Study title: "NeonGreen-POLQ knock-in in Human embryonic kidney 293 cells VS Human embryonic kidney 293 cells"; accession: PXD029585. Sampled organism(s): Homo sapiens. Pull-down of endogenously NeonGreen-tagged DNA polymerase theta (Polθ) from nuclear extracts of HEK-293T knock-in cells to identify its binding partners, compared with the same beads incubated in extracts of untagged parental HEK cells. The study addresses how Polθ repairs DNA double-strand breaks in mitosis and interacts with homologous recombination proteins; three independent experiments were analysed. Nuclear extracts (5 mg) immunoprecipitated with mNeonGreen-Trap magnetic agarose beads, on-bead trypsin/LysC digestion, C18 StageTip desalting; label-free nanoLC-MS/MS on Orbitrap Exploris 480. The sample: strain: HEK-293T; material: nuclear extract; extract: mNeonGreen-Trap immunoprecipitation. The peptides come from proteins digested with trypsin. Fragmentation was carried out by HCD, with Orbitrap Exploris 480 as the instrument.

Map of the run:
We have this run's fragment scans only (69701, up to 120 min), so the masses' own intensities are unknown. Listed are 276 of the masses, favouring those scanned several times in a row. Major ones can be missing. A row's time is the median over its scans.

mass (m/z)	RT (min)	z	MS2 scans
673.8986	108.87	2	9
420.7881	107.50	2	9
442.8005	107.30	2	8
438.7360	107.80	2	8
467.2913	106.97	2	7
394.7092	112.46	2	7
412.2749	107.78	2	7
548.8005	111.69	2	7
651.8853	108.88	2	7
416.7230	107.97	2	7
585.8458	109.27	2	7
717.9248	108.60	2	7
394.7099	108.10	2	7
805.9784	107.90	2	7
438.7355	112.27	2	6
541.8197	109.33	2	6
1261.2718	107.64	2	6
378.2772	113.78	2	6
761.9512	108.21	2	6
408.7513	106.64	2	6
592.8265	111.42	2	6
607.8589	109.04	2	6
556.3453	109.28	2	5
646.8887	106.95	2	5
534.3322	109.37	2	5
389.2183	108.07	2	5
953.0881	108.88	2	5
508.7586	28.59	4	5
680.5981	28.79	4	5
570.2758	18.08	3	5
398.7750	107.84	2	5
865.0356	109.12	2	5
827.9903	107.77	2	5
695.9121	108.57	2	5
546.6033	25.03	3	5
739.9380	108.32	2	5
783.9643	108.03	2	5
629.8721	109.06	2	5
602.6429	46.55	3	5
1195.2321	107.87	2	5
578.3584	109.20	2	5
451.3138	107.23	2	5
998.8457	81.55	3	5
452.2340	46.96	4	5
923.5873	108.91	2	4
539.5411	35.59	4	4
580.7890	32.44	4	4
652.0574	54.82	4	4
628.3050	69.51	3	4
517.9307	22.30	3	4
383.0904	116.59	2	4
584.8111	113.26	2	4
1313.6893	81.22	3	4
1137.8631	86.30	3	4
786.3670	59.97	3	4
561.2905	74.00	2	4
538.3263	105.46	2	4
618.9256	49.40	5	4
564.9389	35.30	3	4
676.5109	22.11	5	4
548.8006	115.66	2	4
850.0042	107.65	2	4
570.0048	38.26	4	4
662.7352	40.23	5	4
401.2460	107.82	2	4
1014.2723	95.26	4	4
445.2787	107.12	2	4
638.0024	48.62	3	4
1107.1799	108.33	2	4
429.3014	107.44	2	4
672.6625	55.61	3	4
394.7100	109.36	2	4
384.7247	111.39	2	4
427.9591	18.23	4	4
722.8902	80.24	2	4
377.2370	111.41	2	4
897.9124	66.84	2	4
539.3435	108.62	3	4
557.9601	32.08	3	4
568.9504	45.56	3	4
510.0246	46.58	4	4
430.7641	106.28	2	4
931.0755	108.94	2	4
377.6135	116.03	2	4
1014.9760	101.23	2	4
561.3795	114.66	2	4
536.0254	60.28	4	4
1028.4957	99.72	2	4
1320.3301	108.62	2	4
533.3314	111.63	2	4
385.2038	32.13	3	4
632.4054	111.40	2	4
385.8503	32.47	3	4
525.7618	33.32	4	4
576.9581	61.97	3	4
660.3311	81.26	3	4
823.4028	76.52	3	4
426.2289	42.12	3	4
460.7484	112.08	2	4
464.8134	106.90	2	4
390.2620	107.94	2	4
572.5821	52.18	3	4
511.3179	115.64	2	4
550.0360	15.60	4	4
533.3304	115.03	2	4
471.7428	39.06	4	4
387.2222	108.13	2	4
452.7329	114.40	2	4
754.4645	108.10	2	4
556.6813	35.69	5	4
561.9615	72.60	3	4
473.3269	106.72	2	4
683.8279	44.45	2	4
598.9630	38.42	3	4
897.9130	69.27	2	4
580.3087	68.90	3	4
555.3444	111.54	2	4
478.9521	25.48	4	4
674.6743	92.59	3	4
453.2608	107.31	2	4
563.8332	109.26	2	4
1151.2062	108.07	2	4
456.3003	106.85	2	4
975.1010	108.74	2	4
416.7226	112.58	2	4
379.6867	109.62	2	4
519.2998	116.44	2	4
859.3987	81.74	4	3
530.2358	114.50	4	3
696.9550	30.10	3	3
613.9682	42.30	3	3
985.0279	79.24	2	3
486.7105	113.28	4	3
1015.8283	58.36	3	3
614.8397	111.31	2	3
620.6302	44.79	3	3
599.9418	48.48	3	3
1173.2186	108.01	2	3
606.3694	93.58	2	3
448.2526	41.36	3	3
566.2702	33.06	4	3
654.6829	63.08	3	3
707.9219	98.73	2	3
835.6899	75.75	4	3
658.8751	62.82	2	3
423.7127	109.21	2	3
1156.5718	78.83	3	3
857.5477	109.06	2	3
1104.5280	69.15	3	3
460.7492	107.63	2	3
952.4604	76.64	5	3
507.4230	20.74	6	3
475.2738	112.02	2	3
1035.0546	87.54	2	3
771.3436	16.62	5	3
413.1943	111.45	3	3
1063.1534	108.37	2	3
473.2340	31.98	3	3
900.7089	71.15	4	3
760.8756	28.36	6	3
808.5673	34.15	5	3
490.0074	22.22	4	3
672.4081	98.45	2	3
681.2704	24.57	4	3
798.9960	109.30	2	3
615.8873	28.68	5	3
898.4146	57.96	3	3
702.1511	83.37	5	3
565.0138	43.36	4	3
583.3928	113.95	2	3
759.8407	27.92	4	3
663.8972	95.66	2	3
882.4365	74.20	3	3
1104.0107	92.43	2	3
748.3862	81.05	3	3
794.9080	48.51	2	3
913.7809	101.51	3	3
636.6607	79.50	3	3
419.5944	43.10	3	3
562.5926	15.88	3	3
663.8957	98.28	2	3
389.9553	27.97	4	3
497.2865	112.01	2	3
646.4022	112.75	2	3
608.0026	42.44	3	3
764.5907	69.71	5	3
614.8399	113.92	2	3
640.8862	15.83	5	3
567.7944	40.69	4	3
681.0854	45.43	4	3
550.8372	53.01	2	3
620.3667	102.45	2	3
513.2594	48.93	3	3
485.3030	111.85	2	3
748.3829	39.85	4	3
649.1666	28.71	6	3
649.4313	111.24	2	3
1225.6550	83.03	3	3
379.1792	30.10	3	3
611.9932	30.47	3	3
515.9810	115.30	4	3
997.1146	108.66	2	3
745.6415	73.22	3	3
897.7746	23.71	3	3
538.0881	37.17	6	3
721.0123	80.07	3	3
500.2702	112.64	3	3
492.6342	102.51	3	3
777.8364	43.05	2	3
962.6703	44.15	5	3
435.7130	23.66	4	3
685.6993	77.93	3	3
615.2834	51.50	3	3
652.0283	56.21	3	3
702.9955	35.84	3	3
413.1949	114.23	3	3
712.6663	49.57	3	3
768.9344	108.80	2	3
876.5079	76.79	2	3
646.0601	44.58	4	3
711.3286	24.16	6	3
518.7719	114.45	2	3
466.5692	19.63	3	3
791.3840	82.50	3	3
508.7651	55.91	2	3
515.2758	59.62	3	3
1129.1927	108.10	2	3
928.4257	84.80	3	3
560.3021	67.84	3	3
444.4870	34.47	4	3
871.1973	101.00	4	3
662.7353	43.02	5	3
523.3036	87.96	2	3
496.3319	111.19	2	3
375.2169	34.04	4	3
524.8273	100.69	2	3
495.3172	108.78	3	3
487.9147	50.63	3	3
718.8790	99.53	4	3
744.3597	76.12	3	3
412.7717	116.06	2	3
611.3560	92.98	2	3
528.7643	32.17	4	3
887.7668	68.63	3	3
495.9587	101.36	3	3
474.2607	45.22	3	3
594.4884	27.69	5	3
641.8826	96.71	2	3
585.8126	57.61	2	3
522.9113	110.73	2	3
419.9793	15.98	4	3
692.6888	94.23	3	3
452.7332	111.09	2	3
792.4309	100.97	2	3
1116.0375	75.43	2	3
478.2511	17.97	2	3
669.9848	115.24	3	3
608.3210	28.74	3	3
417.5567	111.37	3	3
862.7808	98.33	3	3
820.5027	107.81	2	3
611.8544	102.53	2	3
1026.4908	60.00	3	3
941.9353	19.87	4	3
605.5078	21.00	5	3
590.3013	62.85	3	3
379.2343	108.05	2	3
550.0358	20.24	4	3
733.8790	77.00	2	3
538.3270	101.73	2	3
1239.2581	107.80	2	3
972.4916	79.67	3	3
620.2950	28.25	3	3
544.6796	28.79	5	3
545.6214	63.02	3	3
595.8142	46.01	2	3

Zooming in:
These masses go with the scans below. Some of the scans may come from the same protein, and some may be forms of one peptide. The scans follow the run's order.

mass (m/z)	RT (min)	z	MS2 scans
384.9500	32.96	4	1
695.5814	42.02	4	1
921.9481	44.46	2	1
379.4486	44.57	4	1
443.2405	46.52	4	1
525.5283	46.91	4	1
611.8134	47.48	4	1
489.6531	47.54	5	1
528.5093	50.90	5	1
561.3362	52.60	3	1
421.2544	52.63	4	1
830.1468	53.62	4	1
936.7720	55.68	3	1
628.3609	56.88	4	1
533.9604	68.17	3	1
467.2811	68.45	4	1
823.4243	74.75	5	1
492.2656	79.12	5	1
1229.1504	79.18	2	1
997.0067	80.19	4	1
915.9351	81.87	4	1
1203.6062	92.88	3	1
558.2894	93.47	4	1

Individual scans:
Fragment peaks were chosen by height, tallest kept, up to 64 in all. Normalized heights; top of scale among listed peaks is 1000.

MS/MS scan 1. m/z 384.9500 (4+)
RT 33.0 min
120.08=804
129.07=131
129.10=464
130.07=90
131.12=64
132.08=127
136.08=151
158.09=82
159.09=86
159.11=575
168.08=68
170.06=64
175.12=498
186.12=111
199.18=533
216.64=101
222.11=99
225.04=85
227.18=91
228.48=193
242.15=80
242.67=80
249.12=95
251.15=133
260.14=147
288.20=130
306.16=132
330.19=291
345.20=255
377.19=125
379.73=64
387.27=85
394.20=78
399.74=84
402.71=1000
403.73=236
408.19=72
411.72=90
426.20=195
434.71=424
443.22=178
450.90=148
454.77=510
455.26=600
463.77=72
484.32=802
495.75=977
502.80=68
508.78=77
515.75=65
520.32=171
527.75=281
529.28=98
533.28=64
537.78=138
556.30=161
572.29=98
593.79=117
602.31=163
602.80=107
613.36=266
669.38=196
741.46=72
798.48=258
What it could be: {"SVFEEEVRETRR": "high, 90%"}
Protein: Lamin-B2 (LMNB2, Q03252)
Labelled peaks:
imm. F	120.08
y1-NH3	158.09
a2	159.11
y1	175.12
y3 2+	216.64
y6-H2O 2+	399.74
y10 3+	450.90
y8-NH3 2+	529.28
y8 2+	537.78
y9-NH3 2+	593.79
y9 2+	602.31
y6-H2O	798.48

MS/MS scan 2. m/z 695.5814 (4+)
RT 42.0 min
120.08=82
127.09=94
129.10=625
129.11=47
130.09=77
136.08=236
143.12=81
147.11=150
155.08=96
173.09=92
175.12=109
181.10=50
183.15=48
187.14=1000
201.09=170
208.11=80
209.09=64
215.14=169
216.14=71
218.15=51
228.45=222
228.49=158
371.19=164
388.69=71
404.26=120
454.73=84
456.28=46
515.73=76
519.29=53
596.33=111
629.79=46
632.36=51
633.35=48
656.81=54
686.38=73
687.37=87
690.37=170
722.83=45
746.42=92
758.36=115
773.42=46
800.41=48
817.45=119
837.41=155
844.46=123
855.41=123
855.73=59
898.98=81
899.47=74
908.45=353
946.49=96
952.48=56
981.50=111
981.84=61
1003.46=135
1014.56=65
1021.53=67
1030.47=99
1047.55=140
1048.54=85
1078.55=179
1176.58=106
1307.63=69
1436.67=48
What it could be: {"TITSQDKPSGNDVEMETEANLDTRK": "very high, 99%"}
Protein: Telomeric repeat-binding factor 1 (TERF1, P54274)
Labelled peaks:
y1-H2O	129.10
imm. R	129.11
y1-NH3	130.09
y1	147.11
a2	187.14
b2	215.14
y3	404.26
y4	519.29
y6	746.42
y7	817.45
y23 3+	855.73
y8	946.49
y18 2+	1003.46
y9	1047.55
y10	1176.58
y11	1307.63
y12	1436.67
Probably mixed in: AEIGIAM[+15.9949]GSGTAVAK [z=2] - b2 201.09, y2 218.15, b4 371.19, y8 690.37, y9 837.41, y10 908.45, y11 1021.53

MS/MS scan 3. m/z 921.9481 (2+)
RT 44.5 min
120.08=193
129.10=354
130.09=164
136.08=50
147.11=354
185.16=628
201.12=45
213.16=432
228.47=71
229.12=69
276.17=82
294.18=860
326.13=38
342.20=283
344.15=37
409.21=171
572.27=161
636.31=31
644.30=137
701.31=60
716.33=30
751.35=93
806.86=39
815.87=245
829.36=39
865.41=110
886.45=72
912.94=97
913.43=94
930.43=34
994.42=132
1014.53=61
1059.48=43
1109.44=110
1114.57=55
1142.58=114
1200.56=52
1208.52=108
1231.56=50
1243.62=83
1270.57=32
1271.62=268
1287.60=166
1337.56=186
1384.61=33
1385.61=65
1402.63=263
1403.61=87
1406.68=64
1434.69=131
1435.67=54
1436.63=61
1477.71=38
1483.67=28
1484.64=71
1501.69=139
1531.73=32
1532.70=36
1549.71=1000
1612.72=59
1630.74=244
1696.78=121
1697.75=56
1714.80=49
What it could be: {"LVEVDSSRQQEYDFK": "very high, 99%"}
Protein: Lamin-B2 (LMNB2, Q03252)
Labelled peaks:
imm. F	120.08
y1-H2O	129.10
y1-NH3	130.09
imm. Y	136.08
y1	147.11
a2	185.16
internal-VE-CO	201.12
b2	213.16
internal-VE	229.12
y2-H2O	276.17
y2	294.18
internal-EVD-H2O	326.13
b3	342.20
internal-EVD	344.15
y3	409.21
y4	572.27
b11 2+	636.31
y10 2+	644.30
y5	701.31
y12 2+	751.35
y13-H2O 2+	806.86
y13 2+	815.87
y14 2+	865.41
b8	886.45
prec-H2O 2+	912.94
prec-NH3 2+	913.43
b9	1014.53
b10	1142.58
y9	1200.56
y10-NH3	1270.57
b11	1271.62
y10	1287.60
y11-H2O	1384.61
y11	1402.63
a12	1406.68
b12	1434.69
y12-H2O	1483.67
y12	1501.69
b13-NH3	1532.70
b13	1549.71
y13-H2O	1612.72
y13	1630.74
b14	1696.78

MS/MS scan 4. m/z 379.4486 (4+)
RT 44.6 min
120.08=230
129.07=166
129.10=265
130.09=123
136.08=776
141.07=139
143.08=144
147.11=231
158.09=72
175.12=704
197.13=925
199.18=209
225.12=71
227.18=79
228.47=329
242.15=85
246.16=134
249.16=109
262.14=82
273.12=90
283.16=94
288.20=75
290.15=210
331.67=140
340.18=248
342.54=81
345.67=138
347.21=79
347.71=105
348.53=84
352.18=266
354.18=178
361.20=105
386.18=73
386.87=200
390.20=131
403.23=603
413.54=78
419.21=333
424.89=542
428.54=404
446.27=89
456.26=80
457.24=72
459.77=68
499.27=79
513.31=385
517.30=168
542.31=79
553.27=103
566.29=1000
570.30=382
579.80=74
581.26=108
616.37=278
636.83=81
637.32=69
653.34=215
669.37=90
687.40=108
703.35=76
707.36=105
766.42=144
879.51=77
What it could be: {"ELNDRLAHYIDR": "very high, 99%"}
Protein: Lamin-B2 (LMNB2, Q03252)
Labelled peaks:
imm. Y	136.08
y1-NH3	158.09
y1	175.12
b2-H2O	225.12
y2-NH3	273.12
y2	290.15
y8 3+	348.53
y5 2+	352.18
y9 3+	386.87
y3	403.23
y10 3+	424.89
internal-DRLA	456.26
y4	566.29
y9 2+	579.80
y10 2+	636.83
y5	703.35

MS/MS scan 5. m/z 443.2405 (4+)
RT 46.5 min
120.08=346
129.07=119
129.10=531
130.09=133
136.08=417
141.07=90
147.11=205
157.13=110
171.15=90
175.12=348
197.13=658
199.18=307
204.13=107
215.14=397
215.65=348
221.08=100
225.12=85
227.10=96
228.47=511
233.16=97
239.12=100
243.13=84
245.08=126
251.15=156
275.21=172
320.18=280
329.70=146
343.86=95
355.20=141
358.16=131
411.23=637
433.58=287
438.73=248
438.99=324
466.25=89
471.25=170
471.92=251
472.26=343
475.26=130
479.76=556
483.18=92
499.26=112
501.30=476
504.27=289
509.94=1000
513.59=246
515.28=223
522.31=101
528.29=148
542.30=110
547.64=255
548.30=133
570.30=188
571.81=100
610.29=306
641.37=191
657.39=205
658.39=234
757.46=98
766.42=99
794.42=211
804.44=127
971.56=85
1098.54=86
Compared with scan 4, this peptide measures about 255.17 Da heavier. The peaks in common include scan 4's y1. Shifted by that mass, divided by the ion's charge: that scan's y3 to 658.39 (y5 here), y5 2+ to 479.76 (y7 2+ here), y8 3+ to 433.58 (y10 3+ here), y9 3+ to 471.92 (y11 3+ here), y10 3+ to 509.94 (y12 3+ here).
What it could be: {"ELNDRLAHYIDRVR": "very high, 99%"}
Protein: Lamin-B2 (LMNB2, Q03252)
Labelled peaks:
imm. Y	136.08
y1	175.12
a2	215.14
y3 2+	215.65
b2-H2O	225.12
b2	243.13
y7 3+	320.18
y5 2+	329.70
y8 3+	343.86
y6 2+	411.23
y10 3+	433.58
prec-H2O 4+	438.73
prec-NH3 4+	438.99
y7-NH3 2+	471.25
y11 3+	471.92
y11 3+ iso1	472.26
y7 2+	479.76
internal-LNDR	499.26
y12 3+	509.94
y8 2+	515.28
y4-NH3	528.29
y13 3+	547.64
b5-H2O	610.29
y5-NH3	641.37
y5	658.39
b7-H2O	794.42
y6-NH3	804.44

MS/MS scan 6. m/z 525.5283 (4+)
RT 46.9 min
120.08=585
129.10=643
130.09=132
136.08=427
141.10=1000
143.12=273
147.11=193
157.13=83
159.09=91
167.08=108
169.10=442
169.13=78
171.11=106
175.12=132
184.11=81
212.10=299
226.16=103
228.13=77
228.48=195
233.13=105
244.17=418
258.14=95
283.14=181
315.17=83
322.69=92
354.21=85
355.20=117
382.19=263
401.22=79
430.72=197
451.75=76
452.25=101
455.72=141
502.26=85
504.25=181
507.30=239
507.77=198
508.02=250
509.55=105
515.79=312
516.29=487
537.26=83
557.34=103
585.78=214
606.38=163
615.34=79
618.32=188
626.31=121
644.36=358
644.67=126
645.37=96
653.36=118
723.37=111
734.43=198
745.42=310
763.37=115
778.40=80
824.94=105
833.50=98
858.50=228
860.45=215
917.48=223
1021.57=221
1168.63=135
What it could be: {"APPNATLEHFYLTSGKQPK": "very high, 99%"}
Protein: Ceramide synthase 2 (CERS2, Q96G23)
Labelled peaks:
imm. F	120.08
y1-H2O	129.10
y1-NH3	130.09
imm. Y	136.08
a2	141.10
y1	147.11
b2	169.10
internal-PN-CO	184.11
internal-PN	212.10
y2-H2O	226.16
y2	244.17
internal-PNA	283.14
y6 2+	322.69
y3-H2O	354.21
y3-NH3	355.20
internal-SGKQ	401.22
y18 4+	507.77
y18 4+ iso1	508.02
y5	557.34
internal-PNATLE	626.31
y11 2+	653.36
y7	745.42
b14-NH3 2+	763.37
y14 2+	824.94
y8	858.50
y15 2+	860.45
y16 2+	917.48
y9	1021.57
y10	1168.63

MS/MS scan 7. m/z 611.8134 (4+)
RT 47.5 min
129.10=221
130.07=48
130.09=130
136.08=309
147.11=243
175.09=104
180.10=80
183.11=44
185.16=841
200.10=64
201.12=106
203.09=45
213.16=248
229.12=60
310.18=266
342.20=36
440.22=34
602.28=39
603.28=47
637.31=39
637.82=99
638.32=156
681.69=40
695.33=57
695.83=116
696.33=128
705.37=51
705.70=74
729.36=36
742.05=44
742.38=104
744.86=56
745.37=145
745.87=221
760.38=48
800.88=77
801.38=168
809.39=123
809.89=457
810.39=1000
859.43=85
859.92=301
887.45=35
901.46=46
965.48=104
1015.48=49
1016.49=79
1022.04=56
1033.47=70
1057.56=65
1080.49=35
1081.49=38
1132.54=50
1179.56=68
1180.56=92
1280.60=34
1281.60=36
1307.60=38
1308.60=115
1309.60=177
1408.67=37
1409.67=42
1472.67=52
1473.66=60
What it could be: {"MAQALEELRSQHDEQVRLYK": "high, 90%"}
Protein: Lamin-B2 (LMNB2, Q03252)
Labelled peaks:
y1-H2O	129.10
y1-NH3	130.09
imm. Y	136.08
y1	147.11
a2	175.09
b2	203.09
y2	310.18
y16 3+	681.69
y17 3+	705.37
y17 3+ iso1	705.70
y16 2+	1022.04
y17 2+	1057.56

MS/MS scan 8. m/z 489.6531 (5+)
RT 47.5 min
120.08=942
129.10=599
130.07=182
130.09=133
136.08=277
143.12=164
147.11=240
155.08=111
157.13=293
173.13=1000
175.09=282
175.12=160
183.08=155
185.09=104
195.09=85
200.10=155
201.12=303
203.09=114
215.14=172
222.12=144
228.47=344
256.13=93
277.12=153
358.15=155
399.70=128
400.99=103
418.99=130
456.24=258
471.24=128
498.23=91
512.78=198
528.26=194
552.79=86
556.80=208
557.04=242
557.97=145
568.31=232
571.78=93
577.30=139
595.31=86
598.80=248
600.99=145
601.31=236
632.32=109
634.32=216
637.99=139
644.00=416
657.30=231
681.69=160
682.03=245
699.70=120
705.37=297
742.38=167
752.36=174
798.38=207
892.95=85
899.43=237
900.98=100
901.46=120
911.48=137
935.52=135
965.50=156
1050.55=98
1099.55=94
The same neutral mass as scan 7, at another charge and at about the same time. Shared peaks include that scan's b2, y1, y16 3+ and y17 3+.
What it could be: {"MAQALEELRSQHDEQVRLYK": "high, 90%"}
Protein: Lamin-B2 (LMNB2, Q03252)
Labelled peaks:
y1-H2O	129.10
y1-NH3	130.09
imm. Y	136.08
y1	147.11
a2	175.09
b2	203.09
b5-NH3	498.23
y13 3+	557.97
y14 3+	600.99
y15 3+	644.00
y16 3+	681.69
y16 3+ iso1	682.03
y17 3+	705.37
y14 2+	900.98
y7	935.52
y15 2+	965.50
y8	1050.55

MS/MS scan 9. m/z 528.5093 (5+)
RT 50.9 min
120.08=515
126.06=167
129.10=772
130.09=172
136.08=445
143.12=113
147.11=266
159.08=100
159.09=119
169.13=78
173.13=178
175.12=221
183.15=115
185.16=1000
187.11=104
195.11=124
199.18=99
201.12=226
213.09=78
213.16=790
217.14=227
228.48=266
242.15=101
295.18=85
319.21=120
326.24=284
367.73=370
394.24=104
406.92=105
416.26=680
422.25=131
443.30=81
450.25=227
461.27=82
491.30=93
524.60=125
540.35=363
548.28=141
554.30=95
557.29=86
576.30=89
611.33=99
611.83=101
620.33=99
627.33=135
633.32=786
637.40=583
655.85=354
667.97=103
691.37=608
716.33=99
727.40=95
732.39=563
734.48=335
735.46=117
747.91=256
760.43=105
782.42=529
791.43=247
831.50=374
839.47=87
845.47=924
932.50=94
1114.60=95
What it could be: {"GALAHPGRPPPTSAALSLLPPPPPAKK": "very high, 99%"}
Protein: Isoform 3 of Protein Wiz (WIZ, O95785-3)
Labelled peaks:
y1-H2O	129.10
y1-NH3	130.09
y1	147.11
b3	242.15
b4-H2O	295.18
y6 2+	319.21
y7 2+	367.73
internal-PPAK	394.24
y8 2+	416.26
a5	422.25
y4	443.30
b5	450.25
internal-PPPAK	491.30
y5	540.35
b13-H2O 2+	611.33
b13-H2O 2+ iso1	611.83
b13 2+	620.33
y6	637.40
b14 2+	655.85
b15 2+	691.37
b16 2+	747.91
b8	760.43
b17-H2O 2+	782.42
b17 2+	791.43
y8	831.50
b9-H2O	839.47
Probably mixed in: LVLVGDASVGK [z=2] - b2 213.16, b3 326.24, y6 576.30, y7 633.32, y8 732.39, y9 845.47

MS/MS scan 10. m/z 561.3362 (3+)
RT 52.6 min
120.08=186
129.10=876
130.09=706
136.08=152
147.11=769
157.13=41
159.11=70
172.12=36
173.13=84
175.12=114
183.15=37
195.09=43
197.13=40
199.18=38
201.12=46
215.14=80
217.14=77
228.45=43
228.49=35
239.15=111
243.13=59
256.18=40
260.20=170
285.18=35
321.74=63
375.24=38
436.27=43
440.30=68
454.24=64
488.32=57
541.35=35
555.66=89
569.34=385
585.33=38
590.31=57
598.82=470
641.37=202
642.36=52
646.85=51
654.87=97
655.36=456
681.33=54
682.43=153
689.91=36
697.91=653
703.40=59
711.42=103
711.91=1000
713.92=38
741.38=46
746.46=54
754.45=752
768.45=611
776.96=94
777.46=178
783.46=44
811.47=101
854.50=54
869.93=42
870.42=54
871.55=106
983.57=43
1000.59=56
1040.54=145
What it could be: {"VRALELENDRLLLK": "very high, 99%"}
Protein: Lamin-B2 (LMNB2, Q03252)
Labelled peaks:
b2-NH3 2+	120.08
y1-H2O	129.10
y1-NH3	130.09
y1	147.11
internal-LE-CO	215.14
b2-NH3	239.15
internal-LE	243.13
b2	256.18
y2	260.20
b5 2+	285.18
y5 2+	321.74
y7 2+	436.27
b4	440.30
a5	541.35
prec-NH3 3+	555.66
b5	569.34
b10-NH3 2+	590.31
b10 2+	598.82
b11-NH3 2+	646.85
b11 2+	655.36
b6	682.43
b12-NH3 2+	703.40
b12 2+	711.91
y12 2+	713.92
b13 2+	768.45
y13-NH3 2+	783.46
b7	811.47
y7-NH3	854.50
y7	871.55
y8-NH3	983.57
y8	1000.59
b9	1040.54

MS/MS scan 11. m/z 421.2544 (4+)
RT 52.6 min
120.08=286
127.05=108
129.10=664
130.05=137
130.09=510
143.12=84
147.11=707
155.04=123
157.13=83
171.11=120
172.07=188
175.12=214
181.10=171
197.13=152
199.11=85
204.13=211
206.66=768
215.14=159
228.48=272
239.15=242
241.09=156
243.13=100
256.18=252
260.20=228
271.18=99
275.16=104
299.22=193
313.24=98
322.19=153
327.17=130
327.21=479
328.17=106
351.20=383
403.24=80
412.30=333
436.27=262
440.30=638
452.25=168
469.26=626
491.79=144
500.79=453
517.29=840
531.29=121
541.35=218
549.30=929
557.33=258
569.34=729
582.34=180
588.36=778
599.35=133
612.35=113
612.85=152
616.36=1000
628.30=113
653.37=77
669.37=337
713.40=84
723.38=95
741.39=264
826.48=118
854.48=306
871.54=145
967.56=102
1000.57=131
Same neutral mass as scan 10, in a different charge state and at about the same time. Shared peaks include scan 10's b2, b4, b5, y1, y2, y7, y7 2+ and y8.
What it could be: {"VRALELENDRLLLK": "very high, 99%"}
Protein: Lamin-B2 (LMNB2, Q03252)
Labelled peaks:
b2-NH3 2+	120.08
y1-H2O	129.10
y1-NH3	130.09
y1	147.11
b2-NH3	239.15
b2	256.18
y2	260.20
a3	299.22
b3	327.21
a4	412.30
y7 2+	436.27
b4	440.30
y8-H2O 2+	491.79
y8 2+	500.79
a5	541.35
y9 2+	557.33
b5	569.34
y10-H2O 2+	612.85
y7	871.54
y8	1000.57
Probably mixed in: RFVNVVPTFGK [z=3] - y2 204.13, y3 351.20, b3 403.24, y4 452.25, b4 517.29, y5 549.30, b5 616.36

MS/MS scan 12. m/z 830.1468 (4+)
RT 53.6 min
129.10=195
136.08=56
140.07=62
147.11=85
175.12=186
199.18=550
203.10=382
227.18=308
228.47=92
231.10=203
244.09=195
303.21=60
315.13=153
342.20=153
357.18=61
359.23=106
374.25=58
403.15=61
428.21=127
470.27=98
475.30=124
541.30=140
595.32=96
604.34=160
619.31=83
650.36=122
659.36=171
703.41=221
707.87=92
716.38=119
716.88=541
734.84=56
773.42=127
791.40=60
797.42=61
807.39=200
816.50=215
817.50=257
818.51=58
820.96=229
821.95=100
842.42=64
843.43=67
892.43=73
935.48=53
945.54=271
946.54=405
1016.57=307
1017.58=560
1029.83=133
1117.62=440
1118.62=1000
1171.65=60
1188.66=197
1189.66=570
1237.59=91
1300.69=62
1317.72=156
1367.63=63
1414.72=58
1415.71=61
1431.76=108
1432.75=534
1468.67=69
What it could be: {"TEGDLQGDHQKEVALDITSSEEKPDVSFDK": "high, 90%"}
Protein: Complex I intermediate-associated protein 30, mitochondrial (NDUFAF1, Q9Y375)
Labelled peaks:
y1-H2O	129.10
y1	147.11
a2	203.10
b2	231.10
b4	403.15
y5	595.32
y13 2+	734.84
y7	807.39
y8	935.48
y28 3+	1029.83
y12	1367.63
y13	1468.67

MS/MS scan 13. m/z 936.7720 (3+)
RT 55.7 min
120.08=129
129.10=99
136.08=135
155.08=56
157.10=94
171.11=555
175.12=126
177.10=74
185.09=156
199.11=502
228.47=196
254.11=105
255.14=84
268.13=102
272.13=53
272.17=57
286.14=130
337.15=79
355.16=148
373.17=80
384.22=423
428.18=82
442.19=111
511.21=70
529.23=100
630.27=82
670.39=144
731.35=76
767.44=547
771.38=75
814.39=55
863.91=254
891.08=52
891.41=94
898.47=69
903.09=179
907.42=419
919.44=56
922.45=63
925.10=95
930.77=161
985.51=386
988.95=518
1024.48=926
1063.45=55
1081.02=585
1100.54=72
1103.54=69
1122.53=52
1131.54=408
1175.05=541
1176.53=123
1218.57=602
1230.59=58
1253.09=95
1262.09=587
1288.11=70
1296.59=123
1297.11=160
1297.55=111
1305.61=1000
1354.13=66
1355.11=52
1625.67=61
What it could be: {"TPSSSSTLAYSPRDEEDSMPPISTPR": "very high, 99%"}
Protein: E3 ubiquitin-protein ligase TRAF7 (TRAF7, Q6Q0C0)
Labelled peaks:
imm. Y	136.08
internal-PS-CO	157.10
a2	171.11
y1	175.12
internal-PS	185.09
b2	199.11
internal-PSS-H2O	254.11
y2-NH3	255.14
b3-H2O	268.13
internal-PSS	272.13
y2	272.17
b3	286.14
b4-H2O	355.16
b4	373.17
y7 2+	384.22
b6-H2O	529.23
b7-H2O	630.27
y6	670.39
y7	767.44
b9-H2O	814.39
y15 2+	863.91
y25 3+	903.09
y16 2+	907.42
prec-H2O 3+	930.77
y9	985.51
y17 2+	988.95
y18 2+	1024.48
y19 2+	1081.02
y10	1100.54
y20-H2O 2+	1122.53
y20 2+	1131.54
y22 2+	1218.57
y23-H2O 2+	1253.09
y23 2+	1262.09
y24-H2O 2+	1296.59
y24 2+	1305.61
y25 2+	1354.13

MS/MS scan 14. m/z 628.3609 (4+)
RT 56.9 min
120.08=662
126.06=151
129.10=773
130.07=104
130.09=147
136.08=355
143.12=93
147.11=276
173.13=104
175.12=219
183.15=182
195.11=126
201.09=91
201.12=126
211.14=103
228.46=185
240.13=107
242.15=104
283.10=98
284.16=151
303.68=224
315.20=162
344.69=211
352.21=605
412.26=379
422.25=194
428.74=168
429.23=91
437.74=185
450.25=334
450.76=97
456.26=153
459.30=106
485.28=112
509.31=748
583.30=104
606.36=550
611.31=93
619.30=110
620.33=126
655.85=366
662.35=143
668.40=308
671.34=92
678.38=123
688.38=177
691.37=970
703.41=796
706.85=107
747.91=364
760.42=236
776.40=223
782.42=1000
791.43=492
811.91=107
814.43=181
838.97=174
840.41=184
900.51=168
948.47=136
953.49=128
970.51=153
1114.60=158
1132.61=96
Compared with scan 9, the neutral mass is about 128.10 Da lighter. Shared peaks include that scan's b5, b8, b13 2+, b14 2+, b15 2+, b16 2+, b17 2+ and y1. Shifted by that mass, divided by the ion's charge: scan 9's y4 to 315.20 (y3 here), y5 to 412.26 (y4 here), y6 to 509.31 (y5 here), y7 2+ to 303.68 (y6 2+ here), y8 to 703.41 (y7 here).
What it could be: {"GALAHPGRPPPTSAALSLLPPPPPAK": "very high, 99%"}
Protein: Isoform 3 of Protein Wiz (WIZ, O95785-3)
Labelled peaks:
y1-H2O	129.10
y1-NH3	130.09
y1	147.11
internal-LP-CO	183.15
internal-PP	195.11
y2-NH3	201.12
internal-LP	211.14
b3	242.15
y6 2+	303.68
y3	315.20
y7 2+	352.21
y4	412.26
a5	422.25
b5	450.25
y5	509.31
y6	606.36
b13 2+	620.33
b14 2+	655.85
b15 2+	691.37
y7	703.41
b16 2+	747.91
b8	760.42
b17-H2O 2+	782.42
b17 2+	791.43
b18-H2O 2+	838.97

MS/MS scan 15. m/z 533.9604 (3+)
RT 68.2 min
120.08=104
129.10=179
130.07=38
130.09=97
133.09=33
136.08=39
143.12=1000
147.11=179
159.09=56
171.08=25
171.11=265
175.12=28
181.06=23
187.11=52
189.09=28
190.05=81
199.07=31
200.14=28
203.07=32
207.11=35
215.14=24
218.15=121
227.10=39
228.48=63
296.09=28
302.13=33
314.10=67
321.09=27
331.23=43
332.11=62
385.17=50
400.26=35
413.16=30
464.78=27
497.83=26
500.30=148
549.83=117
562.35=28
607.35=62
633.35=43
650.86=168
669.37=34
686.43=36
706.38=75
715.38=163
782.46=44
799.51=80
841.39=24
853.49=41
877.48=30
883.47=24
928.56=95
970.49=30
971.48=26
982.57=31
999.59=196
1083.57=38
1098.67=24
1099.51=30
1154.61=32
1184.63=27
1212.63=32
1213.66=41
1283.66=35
What it could be: {"GLESDVAELRAQLAK": "very high, 99%"}
Protein: Lamin-B2 (LMNB2, Q03252)
Labelled peaks:
y1-H2O	129.10
y1-NH3	130.09
a2	143.12
y1	147.11
b2	171.11
y2-H2O	200.14
internal-SD	203.07
y2	218.15
internal-SDV	302.13
internal-ESD-H2O	314.10
y3	331.23
internal-ESD	332.11
y7 2+	400.26
y8 2+	464.78
y9 2+	500.30
y10 2+	549.83
y11 2+	607.35
y12 2+	650.86
y6	686.43
y13-H2O 2+	706.38
y13 2+	715.38
y7	799.51
y8	928.56
y9-NH3	982.57
y9	999.59
y10	1098.67

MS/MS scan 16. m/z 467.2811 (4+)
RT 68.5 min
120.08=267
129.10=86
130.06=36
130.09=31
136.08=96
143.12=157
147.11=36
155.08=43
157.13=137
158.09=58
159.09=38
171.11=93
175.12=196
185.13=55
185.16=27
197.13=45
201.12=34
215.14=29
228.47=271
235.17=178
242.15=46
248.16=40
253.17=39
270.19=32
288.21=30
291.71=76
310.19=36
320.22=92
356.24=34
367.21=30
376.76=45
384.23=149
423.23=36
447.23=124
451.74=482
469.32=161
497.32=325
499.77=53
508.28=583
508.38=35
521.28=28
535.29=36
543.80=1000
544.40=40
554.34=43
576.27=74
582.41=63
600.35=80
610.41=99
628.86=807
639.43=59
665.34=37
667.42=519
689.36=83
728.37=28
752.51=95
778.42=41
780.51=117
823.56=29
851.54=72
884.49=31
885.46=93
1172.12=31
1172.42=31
What it could be: {"IRNLLGLALGRLEGGSAR": "very high, 99%"}
Protein: Ribonuclease P protein subunit p25-like protein (RPP25L, Q8N5L8)
Labelled peaks:
internal-LG-CO	143.12
internal-LA-CO	157.13
y1-NH3	158.09
internal-LG	171.11
y1	175.12
internal-LA	185.13
internal-GLA	242.15
b2-NH3	253.17
b2	270.19
a3	356.24
b3-NH3	367.21
b3	384.23
y8 2+	423.23
y5	447.23
y9 2+	451.74
a4	469.32
b4	497.32
y10-NH3 2+	499.77
y10 2+	508.28
y11-NH3 2+	535.29
y11 2+	543.80
y6	576.27
a5	582.41
y12 2+	600.35
b5	610.41
y13 2+	628.86
a6	639.43
b6	667.42
y7	689.36
a7	752.51
b7	780.51
b8	851.54
y9-NH3	885.46

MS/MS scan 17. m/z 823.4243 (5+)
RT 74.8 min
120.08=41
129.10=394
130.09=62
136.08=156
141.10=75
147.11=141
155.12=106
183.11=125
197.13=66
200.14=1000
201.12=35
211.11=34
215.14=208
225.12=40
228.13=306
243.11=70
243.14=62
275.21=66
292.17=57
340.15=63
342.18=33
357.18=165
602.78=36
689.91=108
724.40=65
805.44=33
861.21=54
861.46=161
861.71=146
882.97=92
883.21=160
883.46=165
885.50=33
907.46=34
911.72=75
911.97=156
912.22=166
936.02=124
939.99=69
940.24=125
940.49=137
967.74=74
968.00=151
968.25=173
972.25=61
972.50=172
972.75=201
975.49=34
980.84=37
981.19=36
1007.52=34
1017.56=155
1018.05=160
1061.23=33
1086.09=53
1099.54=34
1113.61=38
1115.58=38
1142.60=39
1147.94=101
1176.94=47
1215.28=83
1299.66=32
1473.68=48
What it could be: {"NIEIDSPYEISRAPDELHYTYLDTFGRPVIVAYKK": "high, 90%"}
Protein: Dolichyl-diphosphooligosaccharide--protein glycosyltransferase subunit 1 (RPN1, P04843)
Labelled peaks:
imm. F	120.08
y1-H2O	129.10
y1-NH3	130.09
imm. Y	136.08
y1	147.11
internal-IS-H2O	183.11
internal-PV	197.13
a2	200.14
internal-IS	201.12
b2-NH3	211.11
internal-IE-CO	215.14
internal-IE-H2O	225.12
b2	228.13
internal-IE	243.14
y2	275.21
internal-YK	292.17
b3-NH3	340.15
b3	357.18
y12 2+	689.91
y18 3+	724.40
y15 2+	885.50
y16 2+	936.02
y17 2+	1017.56
y27 3+	1061.23
y18 2+	1086.09
y28 3+	1115.58
y29 3+	1147.94
y30 3+	1176.94
y31 3+	1215.28

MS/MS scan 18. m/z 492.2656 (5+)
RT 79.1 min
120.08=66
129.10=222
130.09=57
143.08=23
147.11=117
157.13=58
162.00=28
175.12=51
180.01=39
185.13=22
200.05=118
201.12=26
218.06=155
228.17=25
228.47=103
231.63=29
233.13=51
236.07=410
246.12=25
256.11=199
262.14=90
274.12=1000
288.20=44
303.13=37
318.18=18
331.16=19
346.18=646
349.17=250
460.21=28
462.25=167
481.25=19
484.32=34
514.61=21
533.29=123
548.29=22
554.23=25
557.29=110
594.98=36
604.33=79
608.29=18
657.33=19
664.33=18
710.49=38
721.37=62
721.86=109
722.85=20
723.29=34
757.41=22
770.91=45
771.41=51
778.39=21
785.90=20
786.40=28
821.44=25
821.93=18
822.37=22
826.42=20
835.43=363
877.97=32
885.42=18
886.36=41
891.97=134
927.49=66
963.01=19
What it could be: {"VKDLESLFHRSEVELAAALSDK": "very high, 99%"}
Protein: Lamin-B2 (LMNB2, Q03252)
Labelled peaks:
imm. F	120.08
y1-H2O	129.10
y1-NH3	130.09
y1	147.11
b2	228.17
y4 2+	231.63
y2	262.14
y3-H2O	331.16
y3	349.17
y4	462.25
b12 3+	481.25
y5	533.29
b14 3+	557.29
b15 3+	594.98
y6	604.33
b12 2+	721.37
b13 2+	770.91
b13 2+ iso1	771.41
b14-H2O 2+	826.42
b14 2+	835.43
b15 2+	891.97
b16 2+	927.49
b17 2+	963.01

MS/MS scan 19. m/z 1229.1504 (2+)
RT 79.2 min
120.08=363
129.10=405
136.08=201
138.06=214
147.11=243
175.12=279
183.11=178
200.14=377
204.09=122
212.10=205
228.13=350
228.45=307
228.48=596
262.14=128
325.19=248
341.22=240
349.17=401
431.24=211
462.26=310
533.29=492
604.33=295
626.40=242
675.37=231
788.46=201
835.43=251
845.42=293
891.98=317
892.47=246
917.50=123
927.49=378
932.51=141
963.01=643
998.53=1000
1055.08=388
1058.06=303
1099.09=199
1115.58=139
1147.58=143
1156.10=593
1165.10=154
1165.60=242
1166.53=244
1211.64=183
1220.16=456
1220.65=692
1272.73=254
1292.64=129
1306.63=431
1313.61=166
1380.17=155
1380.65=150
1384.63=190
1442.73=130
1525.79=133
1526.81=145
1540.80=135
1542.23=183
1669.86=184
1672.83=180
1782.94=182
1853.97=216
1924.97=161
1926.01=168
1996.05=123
The same neutral mass as scan 18, in a different charge state and at about the same time. Shared peaks include scan 18's b16 2+, b17 2+, y1, y2, y3, y4, y5 and y6.
What it could be: {"VKDLESLFHRSEVELAAALSDK": "very high, 99%"}
Protein: Lamin-B2 (LMNB2, Q03252)
Labelled peaks:
imm. F	120.08
y1-H2O	129.10
y1	147.11
y2	262.14
b3-H2O	325.19
y3	349.17
y4	462.26
y5	533.29
y6	604.33
y7	675.37
y8	788.46
b14 2+	835.43
b15 2+	891.98
y9	917.50
b16 2+	927.49
b8	932.51
b17 2+	963.01
b18 2+	998.53
b19 2+	1055.08
y19 2+	1058.06
y20 2+	1115.58
b21-NH3 2+	1147.58
b21 2+	1156.10
prec-H2O 2+	1220.16
prec-NH3 2+	1220.65
y14	1525.79
b13	1540.80
b14	1669.86
b15	1782.94
b16	1853.97
b18	1996.05
Probably mixed in: KPGAGDTAFPGTGGFSATFDYQQAFGNSTGGFDGQAR [z=3] - y1 175.12, y4 431.24, b9 845.42, y12 1166.53, y14 1384.63

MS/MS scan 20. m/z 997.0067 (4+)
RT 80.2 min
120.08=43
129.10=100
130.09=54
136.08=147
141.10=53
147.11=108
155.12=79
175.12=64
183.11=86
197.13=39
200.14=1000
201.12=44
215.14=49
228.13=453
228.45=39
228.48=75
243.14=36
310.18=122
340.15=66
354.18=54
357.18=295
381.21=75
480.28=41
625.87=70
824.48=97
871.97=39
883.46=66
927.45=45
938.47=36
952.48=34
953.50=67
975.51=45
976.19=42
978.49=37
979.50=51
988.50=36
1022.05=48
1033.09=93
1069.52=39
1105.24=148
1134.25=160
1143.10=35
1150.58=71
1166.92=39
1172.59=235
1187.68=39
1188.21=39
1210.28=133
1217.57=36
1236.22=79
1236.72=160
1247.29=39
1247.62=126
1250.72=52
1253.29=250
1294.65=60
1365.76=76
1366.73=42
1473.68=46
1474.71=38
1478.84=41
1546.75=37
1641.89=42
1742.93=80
Compared with scan 17, the neutral mass is about 128.09 Da lighter. Recurring here: scan 17's b2, b3 and y1. Shifted by that mass, divided by the ion's charge: that scan's y12 2+ to 625.87 (y11 2+ here), y16 2+ to 871.97 (y15 2+ here), y17 2+ to 953.50 (y16 2+ here), y18 2+ to 1022.05 (y17 2+ here), y29 3+ to 1105.24 (y28 3+ here).
What it could be: {"NIEIDSPYEISRAPDELHYTYLDTFGRPVIVAYK": "very high, 99%"}
Protein: Dolichyl-diphosphooligosaccharide--protein glycosyltransferase subunit 1 (RPN1, P04843)
Labelled peaks:
imm. F	120.08
y1-H2O	129.10
y1-NH3	130.09
imm. Y	136.08
y1	147.11
internal-IS-H2O	183.11
internal-PV	197.13
a2	200.14
internal-IS	201.12
internal-IE-CO	215.14
b2	228.13
internal-IE	243.14
y2	310.18
b3-NH3	340.15
b3	357.18
y3	381.21
y4	480.28
y11 2+	625.87
y15 2+	871.97
y16 2+	953.50
y25 3+	975.51
y17 2+	1022.05
y28 3+	1105.24
y29 3+	1134.25
y19 2+	1143.10
y30 3+	1172.59
y31 3+	1210.28
y11	1250.72
y32 3+	1253.29
y12	1365.76
y13	1478.84
y14	1641.89
y15	1742.93

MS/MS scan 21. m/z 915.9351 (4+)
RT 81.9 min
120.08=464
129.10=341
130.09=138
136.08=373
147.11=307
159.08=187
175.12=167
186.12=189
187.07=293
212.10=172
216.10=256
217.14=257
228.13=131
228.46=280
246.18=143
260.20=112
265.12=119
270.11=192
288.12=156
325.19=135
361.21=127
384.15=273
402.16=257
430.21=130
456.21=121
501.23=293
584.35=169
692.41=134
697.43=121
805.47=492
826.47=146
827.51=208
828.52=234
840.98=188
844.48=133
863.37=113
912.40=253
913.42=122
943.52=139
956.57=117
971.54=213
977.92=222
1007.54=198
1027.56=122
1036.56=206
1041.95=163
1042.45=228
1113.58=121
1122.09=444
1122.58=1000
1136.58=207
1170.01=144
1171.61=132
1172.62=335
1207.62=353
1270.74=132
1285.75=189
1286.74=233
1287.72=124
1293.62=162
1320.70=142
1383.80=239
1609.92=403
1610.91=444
What it could be: {"MLDAKEQEM[+15.9949]TEMRDVMQQQLAEYQELLDVK via the M+2 peak": "low, 40%", "MLDAKEQEMTEM[+15.9949]RDVMQQQLAEYQELLDVK via the M+2 peak": "very low, 30%", "M[+15.9949]LDAKEQEMTEMRDVMQQQLAEYQELLDVK via the M+2 peak": "very low, 15%"}
The doubt is over which residue is modified.
Protein: Lamin-B2 (LMNB2, Q03252)
Labelled peaks (first sequence):
y1-H2O	129.10
y1-NH3	130.09
imm. Y	136.08
y1	147.11
a2	217.14
y2	246.18
y3	361.21
y7-H2O	826.47
y7	844.48
b15 2+	912.40
b16 2+	977.92
y8	1007.54
b17 2+	1041.95
b17 2+ iso1	1042.45
y9	1136.58
b19 2+	1170.01
y10	1207.62
y11	1320.70

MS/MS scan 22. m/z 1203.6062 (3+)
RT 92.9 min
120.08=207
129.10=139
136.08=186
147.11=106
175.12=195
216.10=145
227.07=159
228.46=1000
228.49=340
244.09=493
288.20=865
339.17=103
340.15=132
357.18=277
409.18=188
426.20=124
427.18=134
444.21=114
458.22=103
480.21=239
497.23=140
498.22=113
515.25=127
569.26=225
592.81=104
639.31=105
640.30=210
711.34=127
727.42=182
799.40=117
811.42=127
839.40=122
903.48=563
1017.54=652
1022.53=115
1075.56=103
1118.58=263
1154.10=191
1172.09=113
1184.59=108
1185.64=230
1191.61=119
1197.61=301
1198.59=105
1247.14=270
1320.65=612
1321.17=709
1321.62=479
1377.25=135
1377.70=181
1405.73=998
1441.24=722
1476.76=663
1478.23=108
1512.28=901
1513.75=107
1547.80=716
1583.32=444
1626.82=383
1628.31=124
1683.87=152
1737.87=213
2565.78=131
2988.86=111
What it could be: {"QDLSAAAAAGIFWASDVEPSPLNLSSGPEPARDIR": "very high, 99%"}
Protein: Isoform 3 of Protein Wiz (WIZ, O95785-3)
Labelled peaks:
imm. F	120.08
y1	175.12
a2	216.10
b2-NH3	227.07
b2	244.09
y2	288.20
b3-H2O	339.17
b3-NH3	340.15
b3	357.18
b4-H2O	426.20
b4-NH3	427.18
b4	444.21
b5-H2O	497.23
b5-NH3	498.22
b5	515.25
b6-NH3	569.26
y11 2+	592.81
b7-H2O	639.31
b7-NH3	640.30
b8-NH3	711.34
y6	727.42
b9	799.40
y15 2+	811.42
b10-NH3	839.40
y17 2+	903.48
y19 2+	1017.54
y21 2+	1118.58
y22 2+	1154.10
y11	1184.59
prec-H2O 3+	1197.61
y23 2+	1247.14
y24 2+	1320.65
y26 2+	1405.73
y27 2+	1441.24
y28 2+	1476.76
y29 2+	1512.28
y30 2+	1547.80
y31 2+	1583.32
y32 2+	1626.82

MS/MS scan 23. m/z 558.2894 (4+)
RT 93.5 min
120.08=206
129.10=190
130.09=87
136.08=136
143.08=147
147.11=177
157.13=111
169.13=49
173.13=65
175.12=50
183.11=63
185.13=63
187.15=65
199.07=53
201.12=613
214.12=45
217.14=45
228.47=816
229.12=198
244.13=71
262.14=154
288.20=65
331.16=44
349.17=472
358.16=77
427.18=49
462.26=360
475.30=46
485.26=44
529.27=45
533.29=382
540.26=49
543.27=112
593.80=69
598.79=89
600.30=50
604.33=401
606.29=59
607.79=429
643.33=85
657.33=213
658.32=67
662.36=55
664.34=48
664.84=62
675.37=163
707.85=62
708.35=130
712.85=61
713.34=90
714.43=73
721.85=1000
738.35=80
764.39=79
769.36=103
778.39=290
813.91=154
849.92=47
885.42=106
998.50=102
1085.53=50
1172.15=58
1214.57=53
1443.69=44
Relative to scan 19, this peptide measures about 227.16 Da lighter. The peaks in common include that scan's y1, y2, y3, y4, y5, y6 and y7. Moved by the same mass, divided by the ion's charge: that scan's b14 2+ to 721.85 (b12 2+ here), b15 2+ to 778.39 (b13 2+ here), b16 2+ to 813.91 (b14 2+ here).
What it could be: {"DLESLFHRSEVELAAALSDK": "very high, 99%"}
Protein: Lamin-B2 (LMNB2, Q03252)
Labelled peaks:
imm. F	120.08
y1-H2O	129.10
y1-NH3	130.09
internal-AA	143.08
y1	147.11
internal-LA-CO	157.13
internal-LA	185.13
a2	201.12
internal-AAA	214.12
b2	229.12
y2-H2O	244.13
y2	262.14
y3-H2O	331.16
y3	349.17
b3	358.16
b4-H2O	427.18
y4	462.26
y5	533.29
b5-H2O	540.26
b9 2+	543.27
b10-H2O 2+	598.79
y6	604.33
b10 2+	607.79
b11 2+	657.33
y7	675.37
b12-H2O 2+	712.85
b12-NH3 2+	713.34
b12 2+	721.85
b13 2+	778.39
b14 2+	813.91
b8	998.50
b9	1085.53
b10	1214.57

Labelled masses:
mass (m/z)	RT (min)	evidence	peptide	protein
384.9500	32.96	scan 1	SVFEEEVRETRR	LMNB2
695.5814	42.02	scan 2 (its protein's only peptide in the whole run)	TITSQDKPSGNDVEMETEANLDTRK	TERF1 (rests on one peptide)
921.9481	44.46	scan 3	LVEVDSSRQQEYDFK	LMNB2
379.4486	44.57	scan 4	ELNDRLAHYIDR	LMNB2
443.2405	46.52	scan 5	ELNDRLAHYIDRVR	LMNB2
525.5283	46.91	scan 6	APPNATLEHFYLTSGKQPK	CERS2
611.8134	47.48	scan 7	MAQALEELRSQHDEQVRLYK	LMNB2
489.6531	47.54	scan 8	MAQALEELRSQHDEQVRLYK	LMNB2
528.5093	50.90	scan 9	GALAHPGRPPPTSAALSLLPPPPPAKK	WIZ
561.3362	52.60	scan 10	VRALELENDRLLLK	LMNB2
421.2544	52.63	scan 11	VRALELENDRLLLK	LMNB2
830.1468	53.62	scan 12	TEGDLQGDHQKEVALDITSSEEKPDVSFDK	NDUFAF1
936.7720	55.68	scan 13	TPSSSSTLAYSPRDEEDSMPPISTPR	TRAF7
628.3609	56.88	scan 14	GALAHPGRPPPTSAALSLLPPPPPAK	WIZ
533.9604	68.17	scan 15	GLESDVAELRAQLAK	LMNB2
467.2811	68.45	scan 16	IRNLLGLALGRLEGGSAR	RPP25L
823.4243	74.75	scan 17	NIEIDSPYEISRAPDELHYTYLDTFGRPVIVAYKK	RPN1
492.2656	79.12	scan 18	VKDLESLFHRSEVELAAALSDK	LMNB2
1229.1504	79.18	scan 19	VKDLESLFHRSEVELAAALSDK	LMNB2
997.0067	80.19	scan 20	NIEIDSPYEISRAPDELHYTYLDTFGRPVIVAYK	RPN1
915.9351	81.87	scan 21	MLDAKEQEM[+15.9949]TEMRDVMQQQLAEYQELLDVK via the M+2 peak (site uncertain)	LMNB2
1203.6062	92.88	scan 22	QDLSAAAAAGIFWASDVEPSPLNLSSGPEPARDIR	WIZ
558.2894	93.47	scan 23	DLESLFHRSEVELAAALSDK	LMNB2

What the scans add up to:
- Scans 1, 3, 4, 5, 7, 8, 10, 11, 15, 18, 19, 21 and 23: 10 peptides of Lamin-B2 (LMNB2, Q03252). These scans cover residues 52-77, 149-170, 172-186, 224-235, 241-275 and 352-381 of its 620 residues.
- Scans 9, 14 and 22: 3 peptides of Isoform 3 of Protein Wiz (WIZ, O95785-3). These scans cover residues 283-309 and 324-358 of its 965 residues.
- Scans 17 and 20: 2 peptides of Dolichyl-diphosphooligosaccharide--protein glycosyltransferase subunit 1 (RPN1, P04843). These scans cover residues 380-414 of its 607 residues.